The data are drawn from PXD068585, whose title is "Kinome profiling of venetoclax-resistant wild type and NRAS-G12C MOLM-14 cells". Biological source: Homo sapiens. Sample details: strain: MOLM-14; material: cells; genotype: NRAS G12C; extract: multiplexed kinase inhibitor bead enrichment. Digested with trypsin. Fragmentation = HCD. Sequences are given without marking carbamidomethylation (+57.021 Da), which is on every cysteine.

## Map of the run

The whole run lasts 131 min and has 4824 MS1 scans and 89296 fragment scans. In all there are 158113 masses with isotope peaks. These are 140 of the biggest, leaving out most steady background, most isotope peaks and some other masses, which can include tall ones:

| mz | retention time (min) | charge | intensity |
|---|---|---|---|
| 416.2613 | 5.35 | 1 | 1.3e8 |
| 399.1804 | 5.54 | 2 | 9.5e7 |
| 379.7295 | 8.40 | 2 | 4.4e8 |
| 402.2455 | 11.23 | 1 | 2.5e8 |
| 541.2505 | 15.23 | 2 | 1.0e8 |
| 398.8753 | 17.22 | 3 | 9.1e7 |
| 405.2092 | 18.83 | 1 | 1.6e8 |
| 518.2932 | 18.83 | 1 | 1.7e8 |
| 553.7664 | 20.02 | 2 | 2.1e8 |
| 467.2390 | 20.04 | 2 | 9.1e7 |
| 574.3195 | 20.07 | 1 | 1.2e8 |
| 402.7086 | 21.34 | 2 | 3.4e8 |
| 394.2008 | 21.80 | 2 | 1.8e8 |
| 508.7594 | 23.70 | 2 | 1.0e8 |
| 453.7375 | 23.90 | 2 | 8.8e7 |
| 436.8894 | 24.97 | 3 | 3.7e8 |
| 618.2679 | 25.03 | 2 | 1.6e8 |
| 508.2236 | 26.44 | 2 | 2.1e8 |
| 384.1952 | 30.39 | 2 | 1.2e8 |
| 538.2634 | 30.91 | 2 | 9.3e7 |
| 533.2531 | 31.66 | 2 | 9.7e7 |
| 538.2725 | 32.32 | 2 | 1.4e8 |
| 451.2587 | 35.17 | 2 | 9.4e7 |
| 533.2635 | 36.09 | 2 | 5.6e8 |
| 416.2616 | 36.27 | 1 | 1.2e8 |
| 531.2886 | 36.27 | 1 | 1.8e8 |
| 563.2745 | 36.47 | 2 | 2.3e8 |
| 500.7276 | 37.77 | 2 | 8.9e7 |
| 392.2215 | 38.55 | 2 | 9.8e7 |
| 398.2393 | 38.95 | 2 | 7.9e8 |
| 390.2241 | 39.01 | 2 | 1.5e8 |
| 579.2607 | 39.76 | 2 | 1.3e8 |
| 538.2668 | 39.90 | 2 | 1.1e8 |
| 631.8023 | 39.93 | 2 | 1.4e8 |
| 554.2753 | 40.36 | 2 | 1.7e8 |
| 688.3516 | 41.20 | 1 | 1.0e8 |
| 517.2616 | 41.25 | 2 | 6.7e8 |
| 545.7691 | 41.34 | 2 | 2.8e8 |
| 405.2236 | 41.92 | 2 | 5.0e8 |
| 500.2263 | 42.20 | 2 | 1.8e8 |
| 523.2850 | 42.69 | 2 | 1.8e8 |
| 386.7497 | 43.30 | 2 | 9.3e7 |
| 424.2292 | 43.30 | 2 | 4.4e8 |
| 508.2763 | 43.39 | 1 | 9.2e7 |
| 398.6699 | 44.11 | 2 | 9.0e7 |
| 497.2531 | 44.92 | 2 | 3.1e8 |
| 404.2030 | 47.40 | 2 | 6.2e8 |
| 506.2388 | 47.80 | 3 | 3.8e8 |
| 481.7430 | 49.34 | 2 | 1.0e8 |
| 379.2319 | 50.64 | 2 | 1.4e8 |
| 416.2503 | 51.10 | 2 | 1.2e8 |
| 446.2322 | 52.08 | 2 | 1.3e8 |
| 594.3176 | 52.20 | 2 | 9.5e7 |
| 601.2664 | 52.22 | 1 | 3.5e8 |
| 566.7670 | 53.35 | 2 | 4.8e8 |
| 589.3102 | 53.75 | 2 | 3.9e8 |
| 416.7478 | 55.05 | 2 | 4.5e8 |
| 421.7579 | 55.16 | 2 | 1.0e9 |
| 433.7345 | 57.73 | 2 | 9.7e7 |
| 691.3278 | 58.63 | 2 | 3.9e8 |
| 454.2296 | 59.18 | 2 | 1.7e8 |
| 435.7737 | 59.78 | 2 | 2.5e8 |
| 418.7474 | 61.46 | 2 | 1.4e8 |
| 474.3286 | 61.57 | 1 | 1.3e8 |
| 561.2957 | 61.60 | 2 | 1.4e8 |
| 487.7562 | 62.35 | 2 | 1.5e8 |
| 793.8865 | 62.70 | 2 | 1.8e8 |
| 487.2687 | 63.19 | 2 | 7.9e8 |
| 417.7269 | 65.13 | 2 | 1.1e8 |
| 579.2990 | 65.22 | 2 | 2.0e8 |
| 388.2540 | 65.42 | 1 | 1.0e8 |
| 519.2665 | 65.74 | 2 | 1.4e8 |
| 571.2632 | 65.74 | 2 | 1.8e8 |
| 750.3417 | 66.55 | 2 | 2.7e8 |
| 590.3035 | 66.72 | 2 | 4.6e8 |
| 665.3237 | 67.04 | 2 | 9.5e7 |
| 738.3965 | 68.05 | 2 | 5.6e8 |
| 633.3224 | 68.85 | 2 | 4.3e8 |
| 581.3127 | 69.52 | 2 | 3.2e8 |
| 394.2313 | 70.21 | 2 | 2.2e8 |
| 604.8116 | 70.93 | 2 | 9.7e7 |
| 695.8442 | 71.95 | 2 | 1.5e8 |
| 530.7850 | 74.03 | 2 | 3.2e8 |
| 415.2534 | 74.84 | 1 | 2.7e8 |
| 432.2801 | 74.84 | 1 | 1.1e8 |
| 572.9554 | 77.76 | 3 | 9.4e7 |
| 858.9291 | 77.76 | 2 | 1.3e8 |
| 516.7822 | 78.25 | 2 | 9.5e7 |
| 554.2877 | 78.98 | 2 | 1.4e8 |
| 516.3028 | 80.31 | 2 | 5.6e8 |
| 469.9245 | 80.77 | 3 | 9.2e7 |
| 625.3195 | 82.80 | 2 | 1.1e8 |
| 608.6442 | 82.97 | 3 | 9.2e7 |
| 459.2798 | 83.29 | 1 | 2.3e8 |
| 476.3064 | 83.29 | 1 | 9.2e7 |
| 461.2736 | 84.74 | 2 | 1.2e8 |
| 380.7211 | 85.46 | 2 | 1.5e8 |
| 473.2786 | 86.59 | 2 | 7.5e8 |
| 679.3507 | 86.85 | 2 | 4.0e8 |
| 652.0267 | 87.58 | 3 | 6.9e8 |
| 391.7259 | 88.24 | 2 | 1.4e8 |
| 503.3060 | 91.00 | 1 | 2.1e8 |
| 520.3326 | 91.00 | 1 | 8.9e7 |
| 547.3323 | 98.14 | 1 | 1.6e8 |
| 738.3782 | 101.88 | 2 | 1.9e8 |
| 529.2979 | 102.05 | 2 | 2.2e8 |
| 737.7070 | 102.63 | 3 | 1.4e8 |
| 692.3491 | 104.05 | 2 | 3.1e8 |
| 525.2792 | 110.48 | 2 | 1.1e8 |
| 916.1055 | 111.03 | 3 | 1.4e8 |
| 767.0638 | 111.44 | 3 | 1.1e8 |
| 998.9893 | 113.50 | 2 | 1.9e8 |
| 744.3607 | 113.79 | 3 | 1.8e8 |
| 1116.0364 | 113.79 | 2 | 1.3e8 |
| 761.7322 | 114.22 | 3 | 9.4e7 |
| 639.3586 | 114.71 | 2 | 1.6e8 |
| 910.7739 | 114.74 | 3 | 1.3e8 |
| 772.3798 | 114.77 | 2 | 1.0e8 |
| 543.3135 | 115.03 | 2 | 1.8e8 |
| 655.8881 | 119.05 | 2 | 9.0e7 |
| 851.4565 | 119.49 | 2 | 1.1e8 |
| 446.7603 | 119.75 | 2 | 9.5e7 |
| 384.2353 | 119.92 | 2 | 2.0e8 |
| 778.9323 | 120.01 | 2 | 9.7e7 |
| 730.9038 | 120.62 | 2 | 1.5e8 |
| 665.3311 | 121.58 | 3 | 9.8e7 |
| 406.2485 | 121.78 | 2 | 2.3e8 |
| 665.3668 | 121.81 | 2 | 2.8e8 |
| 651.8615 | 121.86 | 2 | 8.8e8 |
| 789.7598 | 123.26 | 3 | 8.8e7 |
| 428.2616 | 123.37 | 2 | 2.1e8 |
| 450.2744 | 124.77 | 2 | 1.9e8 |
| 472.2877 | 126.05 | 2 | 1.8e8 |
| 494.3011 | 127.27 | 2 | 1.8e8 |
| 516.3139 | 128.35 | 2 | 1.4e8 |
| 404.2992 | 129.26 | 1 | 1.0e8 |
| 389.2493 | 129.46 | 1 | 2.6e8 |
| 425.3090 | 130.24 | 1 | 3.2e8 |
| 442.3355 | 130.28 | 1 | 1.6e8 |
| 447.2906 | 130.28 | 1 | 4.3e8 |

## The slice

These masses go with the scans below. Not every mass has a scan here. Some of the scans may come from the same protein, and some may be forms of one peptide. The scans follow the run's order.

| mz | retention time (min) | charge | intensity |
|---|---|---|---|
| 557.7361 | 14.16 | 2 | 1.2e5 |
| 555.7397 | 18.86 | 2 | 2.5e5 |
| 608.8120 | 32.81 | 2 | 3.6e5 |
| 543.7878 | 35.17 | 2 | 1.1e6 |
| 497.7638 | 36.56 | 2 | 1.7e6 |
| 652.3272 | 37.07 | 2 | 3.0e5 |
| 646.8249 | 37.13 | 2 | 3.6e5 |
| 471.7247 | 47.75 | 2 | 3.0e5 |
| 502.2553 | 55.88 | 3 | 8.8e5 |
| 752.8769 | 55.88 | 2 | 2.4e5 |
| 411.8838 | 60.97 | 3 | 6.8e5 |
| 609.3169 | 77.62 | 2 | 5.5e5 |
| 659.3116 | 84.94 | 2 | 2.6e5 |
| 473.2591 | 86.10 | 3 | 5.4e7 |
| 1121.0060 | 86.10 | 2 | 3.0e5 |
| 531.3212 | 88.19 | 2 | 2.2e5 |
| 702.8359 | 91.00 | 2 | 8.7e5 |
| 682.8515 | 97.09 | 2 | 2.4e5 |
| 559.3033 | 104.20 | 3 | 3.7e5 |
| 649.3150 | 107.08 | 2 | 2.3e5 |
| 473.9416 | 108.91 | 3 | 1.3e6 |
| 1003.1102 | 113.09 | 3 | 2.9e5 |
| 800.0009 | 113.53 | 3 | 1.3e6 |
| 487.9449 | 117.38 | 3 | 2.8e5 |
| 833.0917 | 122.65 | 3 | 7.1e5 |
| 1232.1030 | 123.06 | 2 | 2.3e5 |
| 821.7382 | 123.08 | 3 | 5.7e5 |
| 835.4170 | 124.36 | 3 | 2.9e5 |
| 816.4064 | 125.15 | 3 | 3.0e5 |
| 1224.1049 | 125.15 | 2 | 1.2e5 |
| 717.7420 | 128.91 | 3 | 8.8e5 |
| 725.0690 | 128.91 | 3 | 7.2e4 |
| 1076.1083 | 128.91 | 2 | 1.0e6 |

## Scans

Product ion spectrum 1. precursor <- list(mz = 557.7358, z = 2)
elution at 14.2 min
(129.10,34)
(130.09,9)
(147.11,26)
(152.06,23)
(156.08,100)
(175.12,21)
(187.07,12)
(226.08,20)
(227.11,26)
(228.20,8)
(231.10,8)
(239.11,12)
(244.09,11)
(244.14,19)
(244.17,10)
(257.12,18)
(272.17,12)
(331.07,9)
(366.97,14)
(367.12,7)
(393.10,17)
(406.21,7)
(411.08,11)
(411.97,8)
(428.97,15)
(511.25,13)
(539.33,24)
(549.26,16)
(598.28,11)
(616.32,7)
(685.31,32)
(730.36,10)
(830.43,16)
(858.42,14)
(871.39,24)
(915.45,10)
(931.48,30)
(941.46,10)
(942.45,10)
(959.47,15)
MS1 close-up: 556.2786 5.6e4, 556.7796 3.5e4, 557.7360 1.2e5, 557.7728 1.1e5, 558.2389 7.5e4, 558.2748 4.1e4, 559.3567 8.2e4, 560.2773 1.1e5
What each peak is:
147.11: y1
511.25: y4
598.28: y5
685.31: y6
871.39: y8
244.09: b2
129.10: y1-H2O
130.09: y1-NH3
226.08: b2-H2O
Likeliest peptide: ENGESSSSW[Trp->Kynurenin]K, probability 0.85 or none of these, probability 0.15

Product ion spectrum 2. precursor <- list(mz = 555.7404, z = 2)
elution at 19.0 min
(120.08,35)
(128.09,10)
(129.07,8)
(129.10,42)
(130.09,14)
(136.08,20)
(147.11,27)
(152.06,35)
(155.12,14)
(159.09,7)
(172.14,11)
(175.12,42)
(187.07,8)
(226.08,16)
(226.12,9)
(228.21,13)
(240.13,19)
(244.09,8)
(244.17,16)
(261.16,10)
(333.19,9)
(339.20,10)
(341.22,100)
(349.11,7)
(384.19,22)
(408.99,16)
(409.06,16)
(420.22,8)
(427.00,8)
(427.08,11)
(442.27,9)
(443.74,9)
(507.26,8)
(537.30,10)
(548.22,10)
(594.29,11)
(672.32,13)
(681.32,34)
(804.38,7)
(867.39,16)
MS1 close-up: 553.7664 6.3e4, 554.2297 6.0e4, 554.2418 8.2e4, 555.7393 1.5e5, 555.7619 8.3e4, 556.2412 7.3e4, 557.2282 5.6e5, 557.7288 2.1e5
Against scan 1, the neutral mass is about 3.99 Da lighter. Recurring here: scan 1's b2 and y1. Shifted by that mass: that scan's y4 to 507.26, y5 to 594.29, y6 to 681.32, y8 to 867.39.
What each peak is:
147.11: y1
333.19: y2
420.22: y3
507.26: y4
594.29: y5
681.32: y6
867.39: y8
244.09: b2
129.10: y1-H2O
130.09: y1-NH3
226.08: b2-H2O
159.09: immonium W
Likeliest peptide: ENGESSSSWK, probability 0.99

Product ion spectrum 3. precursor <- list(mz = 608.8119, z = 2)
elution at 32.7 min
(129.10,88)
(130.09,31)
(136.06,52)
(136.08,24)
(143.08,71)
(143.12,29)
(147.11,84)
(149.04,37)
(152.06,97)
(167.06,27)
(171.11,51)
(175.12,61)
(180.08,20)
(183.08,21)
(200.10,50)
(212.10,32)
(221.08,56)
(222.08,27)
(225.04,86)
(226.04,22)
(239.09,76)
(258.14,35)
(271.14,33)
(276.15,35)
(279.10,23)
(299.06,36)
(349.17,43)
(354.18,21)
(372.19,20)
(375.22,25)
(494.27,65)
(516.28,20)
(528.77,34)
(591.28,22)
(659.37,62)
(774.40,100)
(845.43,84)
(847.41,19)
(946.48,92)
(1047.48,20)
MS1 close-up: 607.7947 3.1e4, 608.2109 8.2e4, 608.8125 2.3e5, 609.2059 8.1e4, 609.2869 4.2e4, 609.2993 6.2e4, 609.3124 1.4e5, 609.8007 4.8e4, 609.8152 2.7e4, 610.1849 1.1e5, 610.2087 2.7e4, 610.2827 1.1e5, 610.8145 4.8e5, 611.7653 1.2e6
What each peak is:
147.11: y1
276.15: y2
375.22: y3
659.37: y7
774.40: y8
845.43: y9
946.48: y10
143.08: b2
271.14: b3
372.19: b4
129.10: y1-H2O
130.09: y1-NH3
258.14: y2-H2O
528.77: y11-H2O++
354.18: b4-H2O
Likeliest peptide: AAQTADGGGLVEK, probability 0.99

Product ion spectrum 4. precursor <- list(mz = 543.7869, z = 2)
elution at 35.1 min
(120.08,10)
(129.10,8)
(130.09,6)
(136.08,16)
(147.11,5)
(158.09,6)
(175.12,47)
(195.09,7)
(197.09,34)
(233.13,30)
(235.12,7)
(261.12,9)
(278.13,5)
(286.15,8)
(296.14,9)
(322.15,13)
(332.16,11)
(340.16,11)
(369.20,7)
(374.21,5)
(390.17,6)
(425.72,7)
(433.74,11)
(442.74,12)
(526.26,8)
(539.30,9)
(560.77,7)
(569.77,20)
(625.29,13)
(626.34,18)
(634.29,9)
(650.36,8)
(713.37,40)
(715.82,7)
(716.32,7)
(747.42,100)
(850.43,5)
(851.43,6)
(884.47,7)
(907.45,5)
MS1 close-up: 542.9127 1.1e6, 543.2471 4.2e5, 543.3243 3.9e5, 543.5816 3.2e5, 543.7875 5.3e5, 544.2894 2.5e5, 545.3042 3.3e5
What each peak is:
175.12: y1
650.36: y5
747.42: y6
374.21: y6++
884.47: y7
442.74: y7++
340.16: b3
158.09: y1-NH3
433.74: y7-H2O++
322.15: b3-H2O
634.29: b6-H2O
235.12: internal-HP
120.08: immonium F
Likeliest peptide: TTHPSQFLR, probability 0.98

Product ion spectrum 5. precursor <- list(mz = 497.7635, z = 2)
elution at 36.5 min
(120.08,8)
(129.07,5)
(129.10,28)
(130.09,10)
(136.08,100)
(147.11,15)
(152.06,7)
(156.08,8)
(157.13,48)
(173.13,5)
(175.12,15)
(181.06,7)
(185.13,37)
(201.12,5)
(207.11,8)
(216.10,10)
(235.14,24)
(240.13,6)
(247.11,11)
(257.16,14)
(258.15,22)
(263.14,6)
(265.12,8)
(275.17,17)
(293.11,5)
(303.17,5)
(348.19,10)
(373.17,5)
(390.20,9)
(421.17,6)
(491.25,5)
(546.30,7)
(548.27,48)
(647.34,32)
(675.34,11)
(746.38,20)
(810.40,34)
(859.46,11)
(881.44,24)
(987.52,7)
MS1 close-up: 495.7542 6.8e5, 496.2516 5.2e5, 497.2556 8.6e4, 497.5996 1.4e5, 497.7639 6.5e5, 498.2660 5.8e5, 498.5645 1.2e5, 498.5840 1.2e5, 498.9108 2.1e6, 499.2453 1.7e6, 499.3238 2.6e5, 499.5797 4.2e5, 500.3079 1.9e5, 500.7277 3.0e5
What each peak is:
147.11: y1
275.17: y2
390.20: y3
491.25: y4
548.27: y5
647.34: y6
810.40: y7
881.44: y8
185.13: b2
348.19: b3
129.10: y1-H2O
130.09: y1-NH3
257.16: y2-H2O
258.15: y2-NH3
373.17: y3-NH3
157.13: a2
235.14: internal-YV-CO
263.14: internal-YV
136.08: immonium Y
Likeliest peptide: IAYVGTDQK, probability 0.99

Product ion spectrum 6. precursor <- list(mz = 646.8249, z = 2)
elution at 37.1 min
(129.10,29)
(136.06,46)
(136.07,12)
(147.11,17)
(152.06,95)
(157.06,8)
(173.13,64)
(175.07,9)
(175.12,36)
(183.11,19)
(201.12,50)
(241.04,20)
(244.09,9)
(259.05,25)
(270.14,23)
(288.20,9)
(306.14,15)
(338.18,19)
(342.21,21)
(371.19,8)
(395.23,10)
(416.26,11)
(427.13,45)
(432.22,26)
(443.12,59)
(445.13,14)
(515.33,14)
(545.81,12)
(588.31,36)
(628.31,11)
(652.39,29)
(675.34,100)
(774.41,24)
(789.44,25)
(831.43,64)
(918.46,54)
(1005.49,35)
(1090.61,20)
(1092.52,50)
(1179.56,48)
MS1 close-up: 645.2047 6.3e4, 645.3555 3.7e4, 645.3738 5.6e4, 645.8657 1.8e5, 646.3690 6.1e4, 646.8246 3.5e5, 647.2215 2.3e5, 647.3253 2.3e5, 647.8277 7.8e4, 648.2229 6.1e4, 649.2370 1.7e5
What each peak is:
175.12: y1
432.22: y4
588.31: y6
675.34: y7
774.41: y8
831.43: y9
1005.49: y11
1092.52: y12
1179.56: y13
201.12: b2
183.11: b2-H2O
270.14: b3-H2O
173.13: a2
157.06: internal-SS-H2O
175.07: internal-SS
Likeliest peptide: ISSSSGVSGVGAER, probability 0.99

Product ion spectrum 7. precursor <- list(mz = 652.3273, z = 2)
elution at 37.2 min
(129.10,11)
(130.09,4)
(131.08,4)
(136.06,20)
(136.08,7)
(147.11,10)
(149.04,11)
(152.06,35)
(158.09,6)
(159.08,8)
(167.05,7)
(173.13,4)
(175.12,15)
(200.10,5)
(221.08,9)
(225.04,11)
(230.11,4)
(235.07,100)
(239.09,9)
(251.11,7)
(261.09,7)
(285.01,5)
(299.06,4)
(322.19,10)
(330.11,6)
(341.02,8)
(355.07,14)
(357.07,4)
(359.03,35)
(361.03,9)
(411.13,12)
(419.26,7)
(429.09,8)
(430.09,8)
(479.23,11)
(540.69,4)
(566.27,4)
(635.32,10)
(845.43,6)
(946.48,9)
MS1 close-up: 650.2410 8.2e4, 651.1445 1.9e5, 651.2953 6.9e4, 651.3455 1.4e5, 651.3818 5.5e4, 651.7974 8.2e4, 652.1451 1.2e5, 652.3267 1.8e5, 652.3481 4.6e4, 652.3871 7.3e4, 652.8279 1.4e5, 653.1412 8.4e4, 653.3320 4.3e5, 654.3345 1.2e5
Against scan 3, this peptide measures about 87.03 Da heavier. Recurring here: that scan's y1, y9 and y10. Shifted by that mass: scan 3's b2 to 230.11 (b3 here).
What each peak is:
147.11: y1
845.43: y9
946.48: y10
159.08: b2
230.11: b3
129.10: y1-H2O
130.09: y1-NH3
131.08: a2
Likeliest peptide: SAAQTADGGGLVEK, probability 0.85 or none of these, probability 0.15

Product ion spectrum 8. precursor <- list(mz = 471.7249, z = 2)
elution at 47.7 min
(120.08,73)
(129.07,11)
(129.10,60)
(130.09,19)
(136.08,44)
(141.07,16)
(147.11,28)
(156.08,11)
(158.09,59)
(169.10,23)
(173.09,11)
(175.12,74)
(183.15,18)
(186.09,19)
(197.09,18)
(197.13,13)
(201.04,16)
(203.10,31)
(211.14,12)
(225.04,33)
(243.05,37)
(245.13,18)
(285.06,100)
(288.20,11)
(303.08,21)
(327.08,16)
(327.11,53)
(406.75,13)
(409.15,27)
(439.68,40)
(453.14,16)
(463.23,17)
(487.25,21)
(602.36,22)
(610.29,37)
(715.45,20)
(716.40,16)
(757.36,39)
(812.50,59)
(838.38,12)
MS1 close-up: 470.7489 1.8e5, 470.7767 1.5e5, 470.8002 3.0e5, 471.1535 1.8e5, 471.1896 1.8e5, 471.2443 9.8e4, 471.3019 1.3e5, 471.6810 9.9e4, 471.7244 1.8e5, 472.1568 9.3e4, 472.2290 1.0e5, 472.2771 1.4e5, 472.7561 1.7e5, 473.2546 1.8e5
What each peak is:
175.12: y1
463.23: y4
610.29: y5
757.36: y6
186.09: b2
245.13: y2-NH3
158.09: a2
120.08: immonium F
Likeliest peptide: NAFFNSSR, probability 0.98

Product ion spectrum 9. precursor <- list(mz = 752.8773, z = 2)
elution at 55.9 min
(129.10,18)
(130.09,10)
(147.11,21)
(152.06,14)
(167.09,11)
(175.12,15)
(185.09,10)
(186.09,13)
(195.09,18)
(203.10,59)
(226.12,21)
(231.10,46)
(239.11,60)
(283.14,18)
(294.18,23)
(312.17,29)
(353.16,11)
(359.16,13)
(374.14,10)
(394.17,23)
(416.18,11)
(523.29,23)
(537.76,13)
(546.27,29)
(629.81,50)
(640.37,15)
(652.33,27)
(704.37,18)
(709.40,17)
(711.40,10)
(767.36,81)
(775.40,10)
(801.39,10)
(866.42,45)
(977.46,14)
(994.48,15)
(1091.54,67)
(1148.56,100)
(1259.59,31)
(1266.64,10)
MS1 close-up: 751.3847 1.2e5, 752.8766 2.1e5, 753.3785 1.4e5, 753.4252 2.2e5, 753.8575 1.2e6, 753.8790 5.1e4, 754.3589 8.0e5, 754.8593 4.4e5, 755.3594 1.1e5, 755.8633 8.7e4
What each peak is:
147.11: y1
704.37: y6
775.40: y7
1266.64: y11
239.11: b2
353.16: b3
801.39: b7
129.10: y1-H2O
130.09: y1-NH3
640.37: y6-CH4SO
711.40: y7-CH4SO
Likeliest peptide: THNTLYAPEM[Oxidation]LAK, probability 0.90
Probably co-isolated: TEQGPQVDETQFK, charge 2, m/z 753.86; its peaks: b2 231.10, y2 294.18, b3 359.16, b4 416.18, y4 523.29, y5 652.33, y6 767.36, y7 866.42, y8 994.48, y9 1091.54, y10 1148.56

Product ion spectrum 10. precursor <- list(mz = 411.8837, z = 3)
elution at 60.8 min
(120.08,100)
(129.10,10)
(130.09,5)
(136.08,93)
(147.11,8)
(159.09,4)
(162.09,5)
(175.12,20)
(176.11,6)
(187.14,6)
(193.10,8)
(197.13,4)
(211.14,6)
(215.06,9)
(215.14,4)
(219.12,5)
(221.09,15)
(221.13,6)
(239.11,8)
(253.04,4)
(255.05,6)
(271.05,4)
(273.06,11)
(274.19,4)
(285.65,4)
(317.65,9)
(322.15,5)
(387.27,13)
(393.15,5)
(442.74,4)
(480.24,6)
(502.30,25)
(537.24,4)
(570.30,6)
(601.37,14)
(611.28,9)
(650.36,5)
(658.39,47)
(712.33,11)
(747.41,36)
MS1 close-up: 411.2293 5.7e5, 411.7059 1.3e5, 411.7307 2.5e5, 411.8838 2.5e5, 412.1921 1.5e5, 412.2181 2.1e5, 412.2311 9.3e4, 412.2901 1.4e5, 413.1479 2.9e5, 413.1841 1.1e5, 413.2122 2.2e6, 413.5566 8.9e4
Compared with scan 4, the neutral mass is about 147.07 Da heavier. Recurring here: that scan's y1, y5, y6 and y7++.
What each peak is:
175.12: y1
650.36: y5
747.41: y6
442.74: y7++
221.13: a2
322.15: internal-HPS
120.08: immonium F
Likeliest peptide: FTTHPSQFLR, probability 0.80 or none of these, probability 0.20

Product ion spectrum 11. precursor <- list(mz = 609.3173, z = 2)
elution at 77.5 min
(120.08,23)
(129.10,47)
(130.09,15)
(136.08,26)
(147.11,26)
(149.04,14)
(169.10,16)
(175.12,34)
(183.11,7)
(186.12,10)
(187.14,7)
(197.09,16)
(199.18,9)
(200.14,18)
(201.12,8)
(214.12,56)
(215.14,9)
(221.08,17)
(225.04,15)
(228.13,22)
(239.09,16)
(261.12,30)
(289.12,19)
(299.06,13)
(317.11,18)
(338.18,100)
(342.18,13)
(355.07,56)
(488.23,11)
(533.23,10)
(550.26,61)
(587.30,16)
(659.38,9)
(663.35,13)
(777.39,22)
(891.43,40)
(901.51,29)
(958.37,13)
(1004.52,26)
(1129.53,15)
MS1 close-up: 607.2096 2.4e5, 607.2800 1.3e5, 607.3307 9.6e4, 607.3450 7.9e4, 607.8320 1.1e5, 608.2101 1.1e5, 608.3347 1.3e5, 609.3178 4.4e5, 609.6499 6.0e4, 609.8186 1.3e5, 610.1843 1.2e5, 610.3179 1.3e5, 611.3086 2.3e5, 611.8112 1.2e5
What each peak is:
175.12: y1
338.18: y2
550.26: y4
663.35: y5
777.39: y6
891.43: y7
1004.52: y8
214.12: b2
533.23: y4-NH3
197.09: b2-NH3
186.12: a2
200.14: internal-NL-CO
228.13: internal-NL
342.18: internal-NLN
136.08: immonium Y
Likeliest peptide: VNLNNIPDYR, probability 0.99

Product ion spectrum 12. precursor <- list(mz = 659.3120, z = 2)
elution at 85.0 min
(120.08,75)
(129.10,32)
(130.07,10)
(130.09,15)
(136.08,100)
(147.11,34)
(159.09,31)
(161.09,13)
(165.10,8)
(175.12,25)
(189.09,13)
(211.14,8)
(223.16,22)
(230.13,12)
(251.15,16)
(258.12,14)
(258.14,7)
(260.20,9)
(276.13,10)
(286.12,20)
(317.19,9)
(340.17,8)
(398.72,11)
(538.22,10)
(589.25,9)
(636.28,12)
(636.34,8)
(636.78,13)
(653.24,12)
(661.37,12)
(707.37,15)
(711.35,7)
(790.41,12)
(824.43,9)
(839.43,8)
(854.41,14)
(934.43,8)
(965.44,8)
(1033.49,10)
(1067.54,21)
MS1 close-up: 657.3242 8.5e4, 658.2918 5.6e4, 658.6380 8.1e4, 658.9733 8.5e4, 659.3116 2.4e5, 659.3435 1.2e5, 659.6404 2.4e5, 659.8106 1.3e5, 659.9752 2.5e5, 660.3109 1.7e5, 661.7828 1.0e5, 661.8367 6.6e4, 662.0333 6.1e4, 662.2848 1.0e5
What each peak is:
147.11: y1
260.20: y2
636.34: y5
707.37: y6
854.41: y7
189.09: b2
129.10: y1-H2O
130.09: y1-NH3
790.41: y7-CH4SO
965.44: y8-NH3
161.09: a2
120.08: immonium F
159.09: immonium W
Likeliest peptide: TSFQM[Oxidation]AGEW[Trp->Kynurenin]LK, probability 0.85 or none of these, probability 0.15

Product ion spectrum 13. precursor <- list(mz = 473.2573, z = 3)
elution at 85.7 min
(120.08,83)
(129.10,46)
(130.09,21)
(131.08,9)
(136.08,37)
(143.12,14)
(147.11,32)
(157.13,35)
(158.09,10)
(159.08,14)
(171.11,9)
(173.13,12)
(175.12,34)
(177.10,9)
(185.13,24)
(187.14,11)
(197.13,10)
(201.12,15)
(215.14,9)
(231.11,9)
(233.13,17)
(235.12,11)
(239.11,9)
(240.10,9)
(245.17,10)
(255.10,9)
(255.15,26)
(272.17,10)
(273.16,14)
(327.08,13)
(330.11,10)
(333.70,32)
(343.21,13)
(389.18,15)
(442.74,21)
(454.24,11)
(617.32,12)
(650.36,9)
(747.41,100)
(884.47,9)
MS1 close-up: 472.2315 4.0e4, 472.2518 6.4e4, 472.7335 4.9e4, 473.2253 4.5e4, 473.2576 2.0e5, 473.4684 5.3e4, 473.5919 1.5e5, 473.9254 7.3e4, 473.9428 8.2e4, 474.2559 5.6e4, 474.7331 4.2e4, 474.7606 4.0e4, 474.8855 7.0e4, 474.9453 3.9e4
Compared with scan 4, this peptide measures about 331.19 Da heavier. The peaks in common include that scan's y1, y5, y6, y7 and y7++.
What each peak is:
175.12: y1
650.36: y5
747.41: y6
884.47: y7
442.74: y7++
617.32: y10++
185.13: b2
158.09: y1-NH3
157.13: a2
235.12: internal-HP
239.11: internal-TH
120.08: immonium F
Likeliest peptide: LAFTTHPSQFLR, probability 0.90

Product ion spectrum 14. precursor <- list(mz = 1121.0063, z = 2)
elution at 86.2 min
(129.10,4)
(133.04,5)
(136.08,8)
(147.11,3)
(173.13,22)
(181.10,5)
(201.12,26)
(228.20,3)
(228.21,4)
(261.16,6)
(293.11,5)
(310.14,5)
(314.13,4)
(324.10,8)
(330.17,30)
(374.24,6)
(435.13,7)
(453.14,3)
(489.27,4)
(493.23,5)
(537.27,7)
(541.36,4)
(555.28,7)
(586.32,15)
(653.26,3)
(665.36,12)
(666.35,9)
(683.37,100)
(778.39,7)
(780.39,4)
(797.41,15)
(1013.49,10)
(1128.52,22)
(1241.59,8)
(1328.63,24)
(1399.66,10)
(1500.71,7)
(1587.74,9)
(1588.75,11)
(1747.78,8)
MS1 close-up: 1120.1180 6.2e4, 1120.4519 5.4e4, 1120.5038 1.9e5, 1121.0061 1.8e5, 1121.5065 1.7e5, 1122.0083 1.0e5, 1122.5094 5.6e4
What each peak is: none made
Likeliest peptide: none found

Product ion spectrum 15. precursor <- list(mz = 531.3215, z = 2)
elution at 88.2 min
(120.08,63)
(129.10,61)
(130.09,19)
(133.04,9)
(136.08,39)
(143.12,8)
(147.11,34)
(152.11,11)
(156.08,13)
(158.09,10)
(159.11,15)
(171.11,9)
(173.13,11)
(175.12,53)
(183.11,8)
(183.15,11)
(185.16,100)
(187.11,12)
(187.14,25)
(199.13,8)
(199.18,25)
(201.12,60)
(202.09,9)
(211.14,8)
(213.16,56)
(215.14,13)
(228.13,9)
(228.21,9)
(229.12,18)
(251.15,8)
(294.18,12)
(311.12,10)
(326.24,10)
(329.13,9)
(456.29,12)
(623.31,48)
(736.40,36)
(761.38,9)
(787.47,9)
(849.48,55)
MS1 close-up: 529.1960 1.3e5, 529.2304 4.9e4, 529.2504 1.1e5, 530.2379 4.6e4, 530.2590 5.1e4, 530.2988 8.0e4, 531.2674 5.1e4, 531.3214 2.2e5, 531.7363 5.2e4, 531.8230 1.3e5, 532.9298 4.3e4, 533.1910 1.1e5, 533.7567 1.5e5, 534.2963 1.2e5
What each peak is:
147.11: y1
294.18: y2
623.31: y5
736.40: y6
849.48: y7
213.16: b2
326.24: b3
129.10: y1-H2O
130.09: y1-NH3
185.16: a2
173.13: internal-IS-CO
183.11: internal-IS-H2O
201.12: internal-IS
120.08: immonium F
Likeliest peptide: LVLISNQFK, probability 0.99

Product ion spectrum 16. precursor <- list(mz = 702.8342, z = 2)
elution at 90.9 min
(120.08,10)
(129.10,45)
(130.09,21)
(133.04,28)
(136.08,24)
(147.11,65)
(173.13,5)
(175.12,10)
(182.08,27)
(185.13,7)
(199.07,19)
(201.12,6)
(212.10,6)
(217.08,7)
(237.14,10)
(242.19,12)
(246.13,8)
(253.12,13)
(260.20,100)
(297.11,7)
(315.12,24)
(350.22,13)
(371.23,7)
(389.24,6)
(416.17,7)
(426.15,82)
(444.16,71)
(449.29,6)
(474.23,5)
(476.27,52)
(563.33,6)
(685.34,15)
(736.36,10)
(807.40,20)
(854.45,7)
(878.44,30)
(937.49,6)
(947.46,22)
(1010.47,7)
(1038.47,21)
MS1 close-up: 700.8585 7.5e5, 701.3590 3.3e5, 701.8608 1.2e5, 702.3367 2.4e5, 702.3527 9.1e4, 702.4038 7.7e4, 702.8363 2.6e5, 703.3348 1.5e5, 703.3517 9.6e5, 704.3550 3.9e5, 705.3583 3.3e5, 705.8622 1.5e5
What each peak is:
147.11: y1
185.13: b2
878.44: b8
1038.47: b9
129.10: y1-H2O
130.09: y1-NH3
1010.47: a9
133.04: immonium C(cam)
136.08: immonium Y
Likeliest peptide: LARGESYTCGYK, probability 0.80 or none of these, probability 0.20

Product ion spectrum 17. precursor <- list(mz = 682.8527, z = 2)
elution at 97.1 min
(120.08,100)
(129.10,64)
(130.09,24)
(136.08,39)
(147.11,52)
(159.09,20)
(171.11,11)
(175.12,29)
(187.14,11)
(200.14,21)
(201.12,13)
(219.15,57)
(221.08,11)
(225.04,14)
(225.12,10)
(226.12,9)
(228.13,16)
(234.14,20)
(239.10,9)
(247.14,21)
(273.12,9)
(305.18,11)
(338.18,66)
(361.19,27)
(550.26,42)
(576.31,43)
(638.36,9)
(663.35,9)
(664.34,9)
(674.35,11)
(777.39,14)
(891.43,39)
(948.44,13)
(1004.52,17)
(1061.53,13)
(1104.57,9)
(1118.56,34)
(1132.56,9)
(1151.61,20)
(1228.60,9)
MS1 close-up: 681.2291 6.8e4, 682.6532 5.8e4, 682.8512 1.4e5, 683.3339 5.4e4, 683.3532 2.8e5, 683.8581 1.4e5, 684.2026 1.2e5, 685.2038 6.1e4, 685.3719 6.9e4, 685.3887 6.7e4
Relative to scan 11, the neutral mass is about 147.07 Da heavier. The peaks in common include scan 11's y1, y2, y4, y5, y6, y7 and y8. Shifted by that mass: scan 11's b2 to 361.19 (b3 here).
What each peak is:
175.12: y1
338.18: y2
550.26: y4
663.35: y5
777.39: y6
891.43: y7
1004.52: y8
1118.56: y9
247.14: b2
361.19: b3
219.15: a2
200.14: internal-NL-CO
228.13: internal-NL
120.08: immonium F
136.08: immonium Y
Likeliest peptide: FVNLNNIPDYR, probability 0.99

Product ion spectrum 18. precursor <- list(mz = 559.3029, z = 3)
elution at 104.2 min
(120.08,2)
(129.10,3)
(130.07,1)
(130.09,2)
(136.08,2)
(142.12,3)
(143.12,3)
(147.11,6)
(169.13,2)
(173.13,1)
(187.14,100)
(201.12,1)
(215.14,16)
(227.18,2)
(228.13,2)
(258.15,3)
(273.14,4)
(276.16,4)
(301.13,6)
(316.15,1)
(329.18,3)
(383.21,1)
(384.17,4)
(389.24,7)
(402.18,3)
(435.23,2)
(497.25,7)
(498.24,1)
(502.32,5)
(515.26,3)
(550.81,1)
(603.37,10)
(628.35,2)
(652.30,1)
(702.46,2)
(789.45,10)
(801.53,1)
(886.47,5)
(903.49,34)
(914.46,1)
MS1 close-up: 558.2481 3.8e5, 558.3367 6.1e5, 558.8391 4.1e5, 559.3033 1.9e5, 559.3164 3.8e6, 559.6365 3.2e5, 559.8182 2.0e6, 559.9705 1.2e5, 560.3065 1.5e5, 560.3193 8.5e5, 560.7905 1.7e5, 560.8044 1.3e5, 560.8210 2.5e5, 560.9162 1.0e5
What each peak is:
147.11: y1
276.16: y2
652.30: y5
129.10: y1-H2O
130.09: y1-NH3
258.15: y2-H2O
Likeliest peptide: QLLSNELLLTQM[Oxidation]EK, probability 0.60 or none of these, probability 0.40

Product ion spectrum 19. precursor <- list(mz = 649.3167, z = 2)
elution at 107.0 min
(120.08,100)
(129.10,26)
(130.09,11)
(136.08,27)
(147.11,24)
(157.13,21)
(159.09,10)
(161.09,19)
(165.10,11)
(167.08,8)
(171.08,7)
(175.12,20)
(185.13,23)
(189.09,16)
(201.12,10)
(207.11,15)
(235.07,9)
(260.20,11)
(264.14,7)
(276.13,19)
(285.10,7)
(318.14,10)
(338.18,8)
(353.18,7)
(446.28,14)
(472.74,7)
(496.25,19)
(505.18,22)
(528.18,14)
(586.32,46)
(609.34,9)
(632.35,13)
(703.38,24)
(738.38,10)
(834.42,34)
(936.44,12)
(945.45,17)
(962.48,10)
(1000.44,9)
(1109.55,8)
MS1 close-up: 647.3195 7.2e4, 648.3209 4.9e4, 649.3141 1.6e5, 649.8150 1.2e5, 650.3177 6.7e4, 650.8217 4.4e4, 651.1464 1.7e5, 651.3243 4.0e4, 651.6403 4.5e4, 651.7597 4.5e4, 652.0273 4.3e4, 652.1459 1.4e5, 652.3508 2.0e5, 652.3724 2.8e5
Relative to scan 12, the neutral mass is about 19.99 Da lighter. Recurring here: that scan's b2, y1 and y2. Shifted by that mass: scan 12's y7 to 834.42.
What each peak is:
147.11: y1
260.20: y2
446.28: y3
703.38: y6
834.42: y7
962.48: y8
1109.55: y9
189.09: b2
129.10: y1-H2O
130.09: y1-NH3
945.45: y8-NH3
472.74: y8-H2O++
171.08: b2-H2O
318.14: b3-H2O
161.09: a2
276.13: internal-FQ
120.08: immonium F
159.09: immonium W
Likeliest peptide: TSFQMAGEWLK, probability 0.99
Probably co-isolated: LALDM[Oxidation]EISAYR, charge 2, m/z 649.33; its peaks: y1 175.12, b2 185.13, y2 338.18, y4 496.25, y5 609.34, y6 738.38, y8 1000.44

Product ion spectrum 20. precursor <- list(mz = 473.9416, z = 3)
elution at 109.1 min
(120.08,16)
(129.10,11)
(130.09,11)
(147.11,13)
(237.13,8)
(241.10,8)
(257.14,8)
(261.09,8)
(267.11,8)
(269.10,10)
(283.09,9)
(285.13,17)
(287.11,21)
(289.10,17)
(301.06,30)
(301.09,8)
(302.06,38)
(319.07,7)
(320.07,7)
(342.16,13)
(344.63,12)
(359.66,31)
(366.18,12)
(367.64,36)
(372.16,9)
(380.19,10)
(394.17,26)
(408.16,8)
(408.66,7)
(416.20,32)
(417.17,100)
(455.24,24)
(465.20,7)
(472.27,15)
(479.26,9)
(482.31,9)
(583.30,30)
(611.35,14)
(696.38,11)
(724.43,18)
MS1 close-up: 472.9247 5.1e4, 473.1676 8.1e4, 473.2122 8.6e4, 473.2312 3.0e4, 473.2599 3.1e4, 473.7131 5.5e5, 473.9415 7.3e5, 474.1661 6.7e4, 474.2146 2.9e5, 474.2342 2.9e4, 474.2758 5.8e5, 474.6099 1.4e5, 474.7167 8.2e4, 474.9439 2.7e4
What each peak is:
147.11: y1
482.31: y4
611.35: y5
724.43: y6
285.13: b2
342.16: b3
455.24: b4
583.30: b5
696.38: b6
129.10: y1-H2O
130.09: y1-NH3
257.14: a2
366.18: internal-EHV
380.19: internal-LEH
479.26: internal-LEHV
120.08: immonium F
Likeliest peptide: HFGLQILEHVVK, probability 0.99

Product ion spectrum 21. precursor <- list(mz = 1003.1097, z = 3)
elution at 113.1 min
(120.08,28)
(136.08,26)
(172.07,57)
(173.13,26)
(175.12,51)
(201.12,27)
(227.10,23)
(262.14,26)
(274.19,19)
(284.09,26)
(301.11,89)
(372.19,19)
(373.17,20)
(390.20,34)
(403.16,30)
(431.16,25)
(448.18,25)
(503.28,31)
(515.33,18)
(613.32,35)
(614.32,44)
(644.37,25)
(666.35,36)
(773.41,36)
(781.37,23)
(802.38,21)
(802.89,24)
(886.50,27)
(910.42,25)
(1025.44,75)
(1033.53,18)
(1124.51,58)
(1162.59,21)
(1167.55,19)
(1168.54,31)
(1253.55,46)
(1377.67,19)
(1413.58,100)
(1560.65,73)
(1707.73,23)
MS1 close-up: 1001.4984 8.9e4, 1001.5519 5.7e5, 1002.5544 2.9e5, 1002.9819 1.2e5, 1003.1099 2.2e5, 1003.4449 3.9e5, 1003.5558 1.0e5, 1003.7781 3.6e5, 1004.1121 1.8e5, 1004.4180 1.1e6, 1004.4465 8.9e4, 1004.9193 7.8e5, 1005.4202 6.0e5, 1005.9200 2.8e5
What each peak is:
175.12: y1
274.19: y2
515.33: y4
644.37: y5
773.41: y6
886.50: y7
1033.53: y8
1162.59: y9
1377.67: y11
802.38: y13++
201.12: b2
173.13: a2
802.89: y13++ M+1
Likeliest peptide: SLLCGEDEAADENPESQEM[Oxidation]LEEQLVR, probability 0.90

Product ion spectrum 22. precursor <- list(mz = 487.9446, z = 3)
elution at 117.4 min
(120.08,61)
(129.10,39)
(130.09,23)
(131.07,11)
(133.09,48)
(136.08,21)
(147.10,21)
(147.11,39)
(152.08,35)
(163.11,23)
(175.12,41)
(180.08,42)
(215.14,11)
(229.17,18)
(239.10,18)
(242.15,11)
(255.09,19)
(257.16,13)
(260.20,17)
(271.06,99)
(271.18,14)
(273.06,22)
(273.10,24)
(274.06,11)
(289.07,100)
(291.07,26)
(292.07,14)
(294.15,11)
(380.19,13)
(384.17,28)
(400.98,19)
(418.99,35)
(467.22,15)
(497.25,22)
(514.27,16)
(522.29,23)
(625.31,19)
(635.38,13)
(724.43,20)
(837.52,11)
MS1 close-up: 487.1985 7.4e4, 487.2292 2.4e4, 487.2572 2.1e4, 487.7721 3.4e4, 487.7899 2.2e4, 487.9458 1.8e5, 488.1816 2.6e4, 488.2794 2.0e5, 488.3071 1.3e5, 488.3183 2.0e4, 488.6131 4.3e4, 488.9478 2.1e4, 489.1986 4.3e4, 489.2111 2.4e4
Compared with scan 20, the neutral mass is about 42.01 Da heavier. The peaks in common include scan 20's y1 and y6. Shifted by that mass: that scan's b3 to 384.17, b4 to 497.25, b5 to 625.31.
What each peak is:
147.11: y1
724.43: y6
837.52: y7
180.08: b1
384.17: b3
497.25: b4
625.31: b5
129.10: y1-H2O
130.09: y1-NH3
152.08: a1
380.19: internal-LEH
120.08: immonium F
Likeliest peptide: [Acetyl]-HFGLQILEHVVK, probability 0.90

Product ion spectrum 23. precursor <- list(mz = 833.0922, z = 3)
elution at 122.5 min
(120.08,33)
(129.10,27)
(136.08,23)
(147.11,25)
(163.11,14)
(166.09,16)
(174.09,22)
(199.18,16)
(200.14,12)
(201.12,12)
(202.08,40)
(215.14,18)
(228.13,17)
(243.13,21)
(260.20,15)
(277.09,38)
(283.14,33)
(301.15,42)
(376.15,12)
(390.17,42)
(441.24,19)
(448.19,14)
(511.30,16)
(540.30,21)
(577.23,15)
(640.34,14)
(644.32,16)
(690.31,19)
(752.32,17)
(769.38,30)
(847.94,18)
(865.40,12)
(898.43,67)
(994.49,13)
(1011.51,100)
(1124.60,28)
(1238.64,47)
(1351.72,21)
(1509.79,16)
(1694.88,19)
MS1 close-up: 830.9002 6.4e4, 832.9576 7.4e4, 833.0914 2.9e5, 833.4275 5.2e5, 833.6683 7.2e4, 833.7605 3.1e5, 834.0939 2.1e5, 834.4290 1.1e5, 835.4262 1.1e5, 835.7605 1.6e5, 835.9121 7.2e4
What each peak is:
147.11: y1
260.20: y2
511.30: y4
640.34: y5
769.38: y6
898.43: y7
1011.51: y8
1124.60: y9
1238.64: y10
1351.72: y11
1509.79: y13
1694.88: y15
847.94: y15++
202.08: b2
301.15: b3
448.19: b4
577.23: b5
690.31: b6
129.10: y1-H2O
994.49: y8-NH3
283.14: b3-H2O
174.09: a2
200.14: internal-LN-CO
215.14: internal-TL
228.13: internal-LN
243.13: internal-EL
277.09: internal-M[Oxidation]E
376.15: internal-VM[Oxidation]E
390.17: internal-M[Oxidation]EL
Likeliest peptide: NSVM[Oxidation]ELIANGTLNILEEENHIK, probability 0.99

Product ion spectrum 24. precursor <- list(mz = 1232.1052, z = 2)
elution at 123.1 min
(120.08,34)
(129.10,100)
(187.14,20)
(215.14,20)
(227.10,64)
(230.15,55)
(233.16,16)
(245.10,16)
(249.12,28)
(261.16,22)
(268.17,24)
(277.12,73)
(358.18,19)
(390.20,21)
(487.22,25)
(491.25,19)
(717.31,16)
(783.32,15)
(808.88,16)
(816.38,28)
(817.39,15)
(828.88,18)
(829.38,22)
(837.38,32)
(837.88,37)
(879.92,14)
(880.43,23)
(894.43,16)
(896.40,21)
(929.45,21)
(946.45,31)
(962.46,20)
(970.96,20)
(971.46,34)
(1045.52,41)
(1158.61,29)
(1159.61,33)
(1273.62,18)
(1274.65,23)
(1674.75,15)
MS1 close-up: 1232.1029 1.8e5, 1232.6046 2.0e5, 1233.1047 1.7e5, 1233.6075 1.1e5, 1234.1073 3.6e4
What each peak is:
230.15: b2
946.45: b8
1045.52: b9
1158.61: b10
1273.62: b11
808.88: b15++
837.38: b16++
929.45: b18++
227.10: y2-H2O
828.88: b16-NH3++
970.96: b19-H2O++
971.46: b19-NH3++
358.18: internal-PM[Oxidation]L
390.20: internal-IFE
487.22: internal-PM[Oxidation]LE
491.25: internal-TIFE
717.31: internal-PM[Oxidation]LETE
120.08: immonium F
829.38: b16-NH3++ M+1
837.88: b16++ M+1
1159.61: b10 M+1
Likeliest peptide: TKPM[Oxidation]LETEVLDNDGGGLATIFEP, probability 0.90

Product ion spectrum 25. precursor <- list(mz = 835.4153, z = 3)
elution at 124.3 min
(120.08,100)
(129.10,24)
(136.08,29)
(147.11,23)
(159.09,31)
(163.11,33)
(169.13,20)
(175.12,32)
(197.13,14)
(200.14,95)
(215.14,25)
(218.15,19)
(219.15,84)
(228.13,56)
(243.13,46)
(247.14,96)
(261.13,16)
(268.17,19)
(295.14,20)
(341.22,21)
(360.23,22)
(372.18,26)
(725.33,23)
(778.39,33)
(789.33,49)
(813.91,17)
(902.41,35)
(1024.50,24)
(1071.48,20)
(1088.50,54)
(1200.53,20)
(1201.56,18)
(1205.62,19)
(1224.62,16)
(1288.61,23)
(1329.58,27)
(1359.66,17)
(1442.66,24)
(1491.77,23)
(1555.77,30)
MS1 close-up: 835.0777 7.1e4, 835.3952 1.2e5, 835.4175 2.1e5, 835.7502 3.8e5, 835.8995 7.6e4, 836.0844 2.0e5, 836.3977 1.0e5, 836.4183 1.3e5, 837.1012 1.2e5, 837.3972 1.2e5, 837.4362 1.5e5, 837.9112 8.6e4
What each peak is:
175.12: y1
789.33: y6
902.41: y7
1088.50: y8
1288.61: y10
1359.66: y11
1555.77: y13
778.39: y13++
813.91: y14++
247.14: b2
360.23: b3
725.33: y6-CH4SO
1024.50: y8-CH4SO
1224.62: y10-CH4SO
1491.77: y13-CH4SO
219.15: a2
169.13: internal-PV-CO
197.13: internal-PV
215.14: internal-LE-CO
243.13: internal-LE
261.13: internal-LM[Oxidation]
268.17: internal-APV
120.08: immonium F
159.09: immonium W
Likeliest peptide: VFLEELM[Oxidation]APVASIWLSQDM[Oxidation]HR, probability 0.99

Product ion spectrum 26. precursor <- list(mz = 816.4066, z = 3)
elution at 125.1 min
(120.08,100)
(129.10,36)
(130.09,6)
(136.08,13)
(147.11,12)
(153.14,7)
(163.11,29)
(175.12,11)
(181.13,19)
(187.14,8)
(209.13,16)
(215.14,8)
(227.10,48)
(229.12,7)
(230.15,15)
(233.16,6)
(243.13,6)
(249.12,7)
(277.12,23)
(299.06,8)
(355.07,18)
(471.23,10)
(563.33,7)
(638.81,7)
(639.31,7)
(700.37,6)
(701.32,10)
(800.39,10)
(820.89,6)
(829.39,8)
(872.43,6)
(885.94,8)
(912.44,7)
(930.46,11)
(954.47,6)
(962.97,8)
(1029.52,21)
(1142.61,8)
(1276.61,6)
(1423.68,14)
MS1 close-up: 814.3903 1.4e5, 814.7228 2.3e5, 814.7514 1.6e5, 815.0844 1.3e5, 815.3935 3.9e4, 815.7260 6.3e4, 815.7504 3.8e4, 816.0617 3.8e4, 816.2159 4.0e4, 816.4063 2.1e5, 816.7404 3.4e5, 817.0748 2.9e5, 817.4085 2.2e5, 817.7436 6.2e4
Relative to scan 24, the neutral mass is about 16.00 Da lighter. The peaks in common include scan 24's b2. Moved by the same mass, divided by the ion's charge: that scan's b8 to 930.46, b9 to 1029.52, b10 to 1142.61, b16++ to 829.39.
What each peak is:
230.15: b2
700.37: b6
930.46: b8
1029.52: b9
1142.61: b10
829.39: b16++
885.94: b17++
227.10: y2-H2O
912.44: b8-H2O
820.89: b16-NH3++
962.97: b19-H2O++
187.14: internal-TI-CO
215.14: internal-TI
229.12: internal-EV
243.13: internal-LE
249.12: internal-FE-CO
277.12: internal-FE
471.23: internal-PMLE
701.32: internal-PMLETE
120.08: immonium F
Likeliest peptide: TKPMLETEVLDNDGGGLATIFEP, probability 0.90

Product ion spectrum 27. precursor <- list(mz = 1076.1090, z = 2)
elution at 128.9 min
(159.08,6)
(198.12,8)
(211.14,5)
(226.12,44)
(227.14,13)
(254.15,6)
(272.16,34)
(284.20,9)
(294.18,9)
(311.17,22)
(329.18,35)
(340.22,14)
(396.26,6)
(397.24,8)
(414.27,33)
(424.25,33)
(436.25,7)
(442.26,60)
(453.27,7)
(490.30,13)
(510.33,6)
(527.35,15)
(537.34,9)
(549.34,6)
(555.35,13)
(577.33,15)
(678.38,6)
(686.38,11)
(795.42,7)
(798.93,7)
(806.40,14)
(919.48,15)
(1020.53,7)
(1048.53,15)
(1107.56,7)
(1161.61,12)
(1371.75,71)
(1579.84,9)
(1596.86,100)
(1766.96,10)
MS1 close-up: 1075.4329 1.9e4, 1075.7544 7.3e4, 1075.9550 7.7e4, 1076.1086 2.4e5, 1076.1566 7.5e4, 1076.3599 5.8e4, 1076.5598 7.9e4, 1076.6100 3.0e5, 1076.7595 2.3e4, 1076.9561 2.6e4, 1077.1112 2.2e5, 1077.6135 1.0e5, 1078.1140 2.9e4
What each peak is:
294.18: y2
490.30: y4
577.33: y5
806.40: y7
919.48: y8
1048.53: y9
1161.61: y10
1371.75: y12
686.38: y12++
1596.86: y14
798.93: y14++
1766.96: y16
159.08: b2
272.16: b3
442.26: b5
555.35: b6
1579.84: y14-NH3
254.15: b3-H2O
424.25: b5-H2O
537.34: b6-H2O
414.27: a5
527.35: a6
198.12: internal-PQ-CO
211.14: internal-LP
226.12: internal-PQ
284.20: internal-ILG
436.25: internal-LPQP
453.27: internal-PLLE
549.34: internal-PQPLL
678.38: internal-PQPLLE
Likeliest peptide: SAILGLPQPLLELNDSPVFK, probability 0.99

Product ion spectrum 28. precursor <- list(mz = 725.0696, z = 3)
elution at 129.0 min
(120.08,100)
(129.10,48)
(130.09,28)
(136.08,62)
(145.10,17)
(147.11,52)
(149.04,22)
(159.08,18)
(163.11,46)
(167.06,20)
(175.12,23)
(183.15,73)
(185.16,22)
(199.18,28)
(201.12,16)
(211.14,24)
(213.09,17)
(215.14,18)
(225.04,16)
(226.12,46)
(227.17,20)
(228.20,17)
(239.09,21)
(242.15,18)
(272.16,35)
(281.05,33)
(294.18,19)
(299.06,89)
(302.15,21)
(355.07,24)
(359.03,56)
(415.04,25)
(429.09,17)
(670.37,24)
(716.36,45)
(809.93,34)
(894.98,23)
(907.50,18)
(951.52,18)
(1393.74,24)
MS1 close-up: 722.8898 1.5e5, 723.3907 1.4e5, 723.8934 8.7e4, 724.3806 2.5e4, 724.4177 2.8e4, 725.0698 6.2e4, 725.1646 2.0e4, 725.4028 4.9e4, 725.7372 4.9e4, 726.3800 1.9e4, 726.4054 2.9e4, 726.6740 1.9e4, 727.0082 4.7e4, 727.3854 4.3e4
What each peak is:
147.11: y1
294.18: y2
1393.74: y12
809.93: y14++
894.98: y16++
951.52: y17++
159.08: b2
272.16: b3
129.10: y1-H2O
130.09: y1-NH3
120.08: immonium F
Likeliest peptide: SAILGLPQPLLELNDSPVFK with a sodium ion in place of a proton (+21.982 Da); the site is not settled, probability 0.40 or none of these, probability 0.60

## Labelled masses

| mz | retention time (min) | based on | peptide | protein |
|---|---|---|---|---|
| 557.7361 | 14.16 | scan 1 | ENGESSSSW[Trp->Kynurenin]K | CAMK1D |
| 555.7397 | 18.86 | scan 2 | ENGESSSSWK | CAMK1D |
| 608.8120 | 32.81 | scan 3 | AAQTADGGGLVEK | XPO5 |
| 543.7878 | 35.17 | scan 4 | TTHPSQFLR | XPO5 |
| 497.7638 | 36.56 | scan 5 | IAYVGTDQK | XPO5 |
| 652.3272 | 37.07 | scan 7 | SAAQTADGGGLVEK | XPO5 |
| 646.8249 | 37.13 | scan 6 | ISSSSGVSGVGAER | CAMK1D |
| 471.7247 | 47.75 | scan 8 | NAFFNSSR | XPO5 |
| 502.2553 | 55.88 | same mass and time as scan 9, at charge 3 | THNTLYAPEM[Oxidation]LAK | XPO5 |
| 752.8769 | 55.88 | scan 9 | THNTLYAPEM[Oxidation]LAK | XPO5 |
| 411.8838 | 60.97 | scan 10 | FTTHPSQFLR (uncertain) | XPO5, if the peptide is right |
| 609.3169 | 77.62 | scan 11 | VNLNNIPDYR | XPO5 |
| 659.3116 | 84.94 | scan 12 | TSFQM[Oxidation]AGEW[Trp->Kynurenin]LK | XPO5 |
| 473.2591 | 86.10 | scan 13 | LAFTTHPSQFLR | XPO5 |
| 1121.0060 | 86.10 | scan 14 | unknown | - |
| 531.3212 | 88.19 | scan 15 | LVLISNQFK | XPO5 |
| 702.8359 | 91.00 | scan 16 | LARGESYTCGYK (uncertain) | - |
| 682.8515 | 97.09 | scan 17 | FVNLNNIPDYR | XPO5 |
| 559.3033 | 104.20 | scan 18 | QLLSNELLLTQM[Oxidation]EK (uncertain) | XPO5, if the peptide is right |
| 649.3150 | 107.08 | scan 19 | TSFQMAGEWLK | XPO5 |
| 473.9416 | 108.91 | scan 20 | HFGLQILEHVVK | XPO5 |
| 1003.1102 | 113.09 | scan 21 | SLLCGEDEAADENPESQEM[Oxidation]LEEQLVR | XPO5 |
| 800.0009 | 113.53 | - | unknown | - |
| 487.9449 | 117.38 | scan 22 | [Acetyl]-HFGLQILEHVVK | XPO5 |
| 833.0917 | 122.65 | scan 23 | NSVM[Oxidation]ELIANGTLNILEEENHIK | XPO5 |
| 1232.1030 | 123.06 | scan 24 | TKPM[Oxidation]LETEVLDNDGGGLATIFEP | XPO5 |
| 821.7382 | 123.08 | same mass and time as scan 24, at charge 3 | TKPM[Oxidation]LETEVLDNDGGGLATIFEP | XPO5 |
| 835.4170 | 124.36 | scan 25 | VFLEELM[Oxidation]APVASIWLSQDM[Oxidation]HR | XPO5 |
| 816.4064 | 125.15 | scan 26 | TKPMLETEVLDNDGGGLATIFEP | XPO5 |
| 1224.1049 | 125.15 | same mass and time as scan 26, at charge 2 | TKPMLETEVLDNDGGGLATIFEP | XPO5 |
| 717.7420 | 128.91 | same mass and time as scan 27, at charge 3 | SAILGLPQPLLELNDSPVFK | XPO5 |
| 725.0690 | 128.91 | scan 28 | SAILGLPQPLLELNDSPVFK with a sodium ion in place of a proton (+21.982 Da); the site is not settled (only a guess) | XPO5, if the peptide is right |
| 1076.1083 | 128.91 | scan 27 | SAILGLPQPLLELNDSPVFK | XPO5 |

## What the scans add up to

- Scans 1, 2 and 6: 2 peptides of Calcium/calmodulin-dependent protein kinase type 1D (CAMK1D, Q8IU85). These scans cover residues 4-13 and 357-370 of its 385 residues.
- Scans 3, 4, 5, 7, 8, 9, 11, 12, 13, 15, 17, 19, 20, 21, 22, 23, 24, 25, 26 and 27: 17 peptides of Exportin-5 (XPO5, Q9HAV4). These scans cover residues 65-76, 92-113, 301-314, 357-368, 433-440, 457-467, 652-660, 667-687, 696-704, 782-794, 811-830, 877-887, 938-963 and 1182-1204 of its 1204 residues. Scans 10, 18 and 28 may belong here too.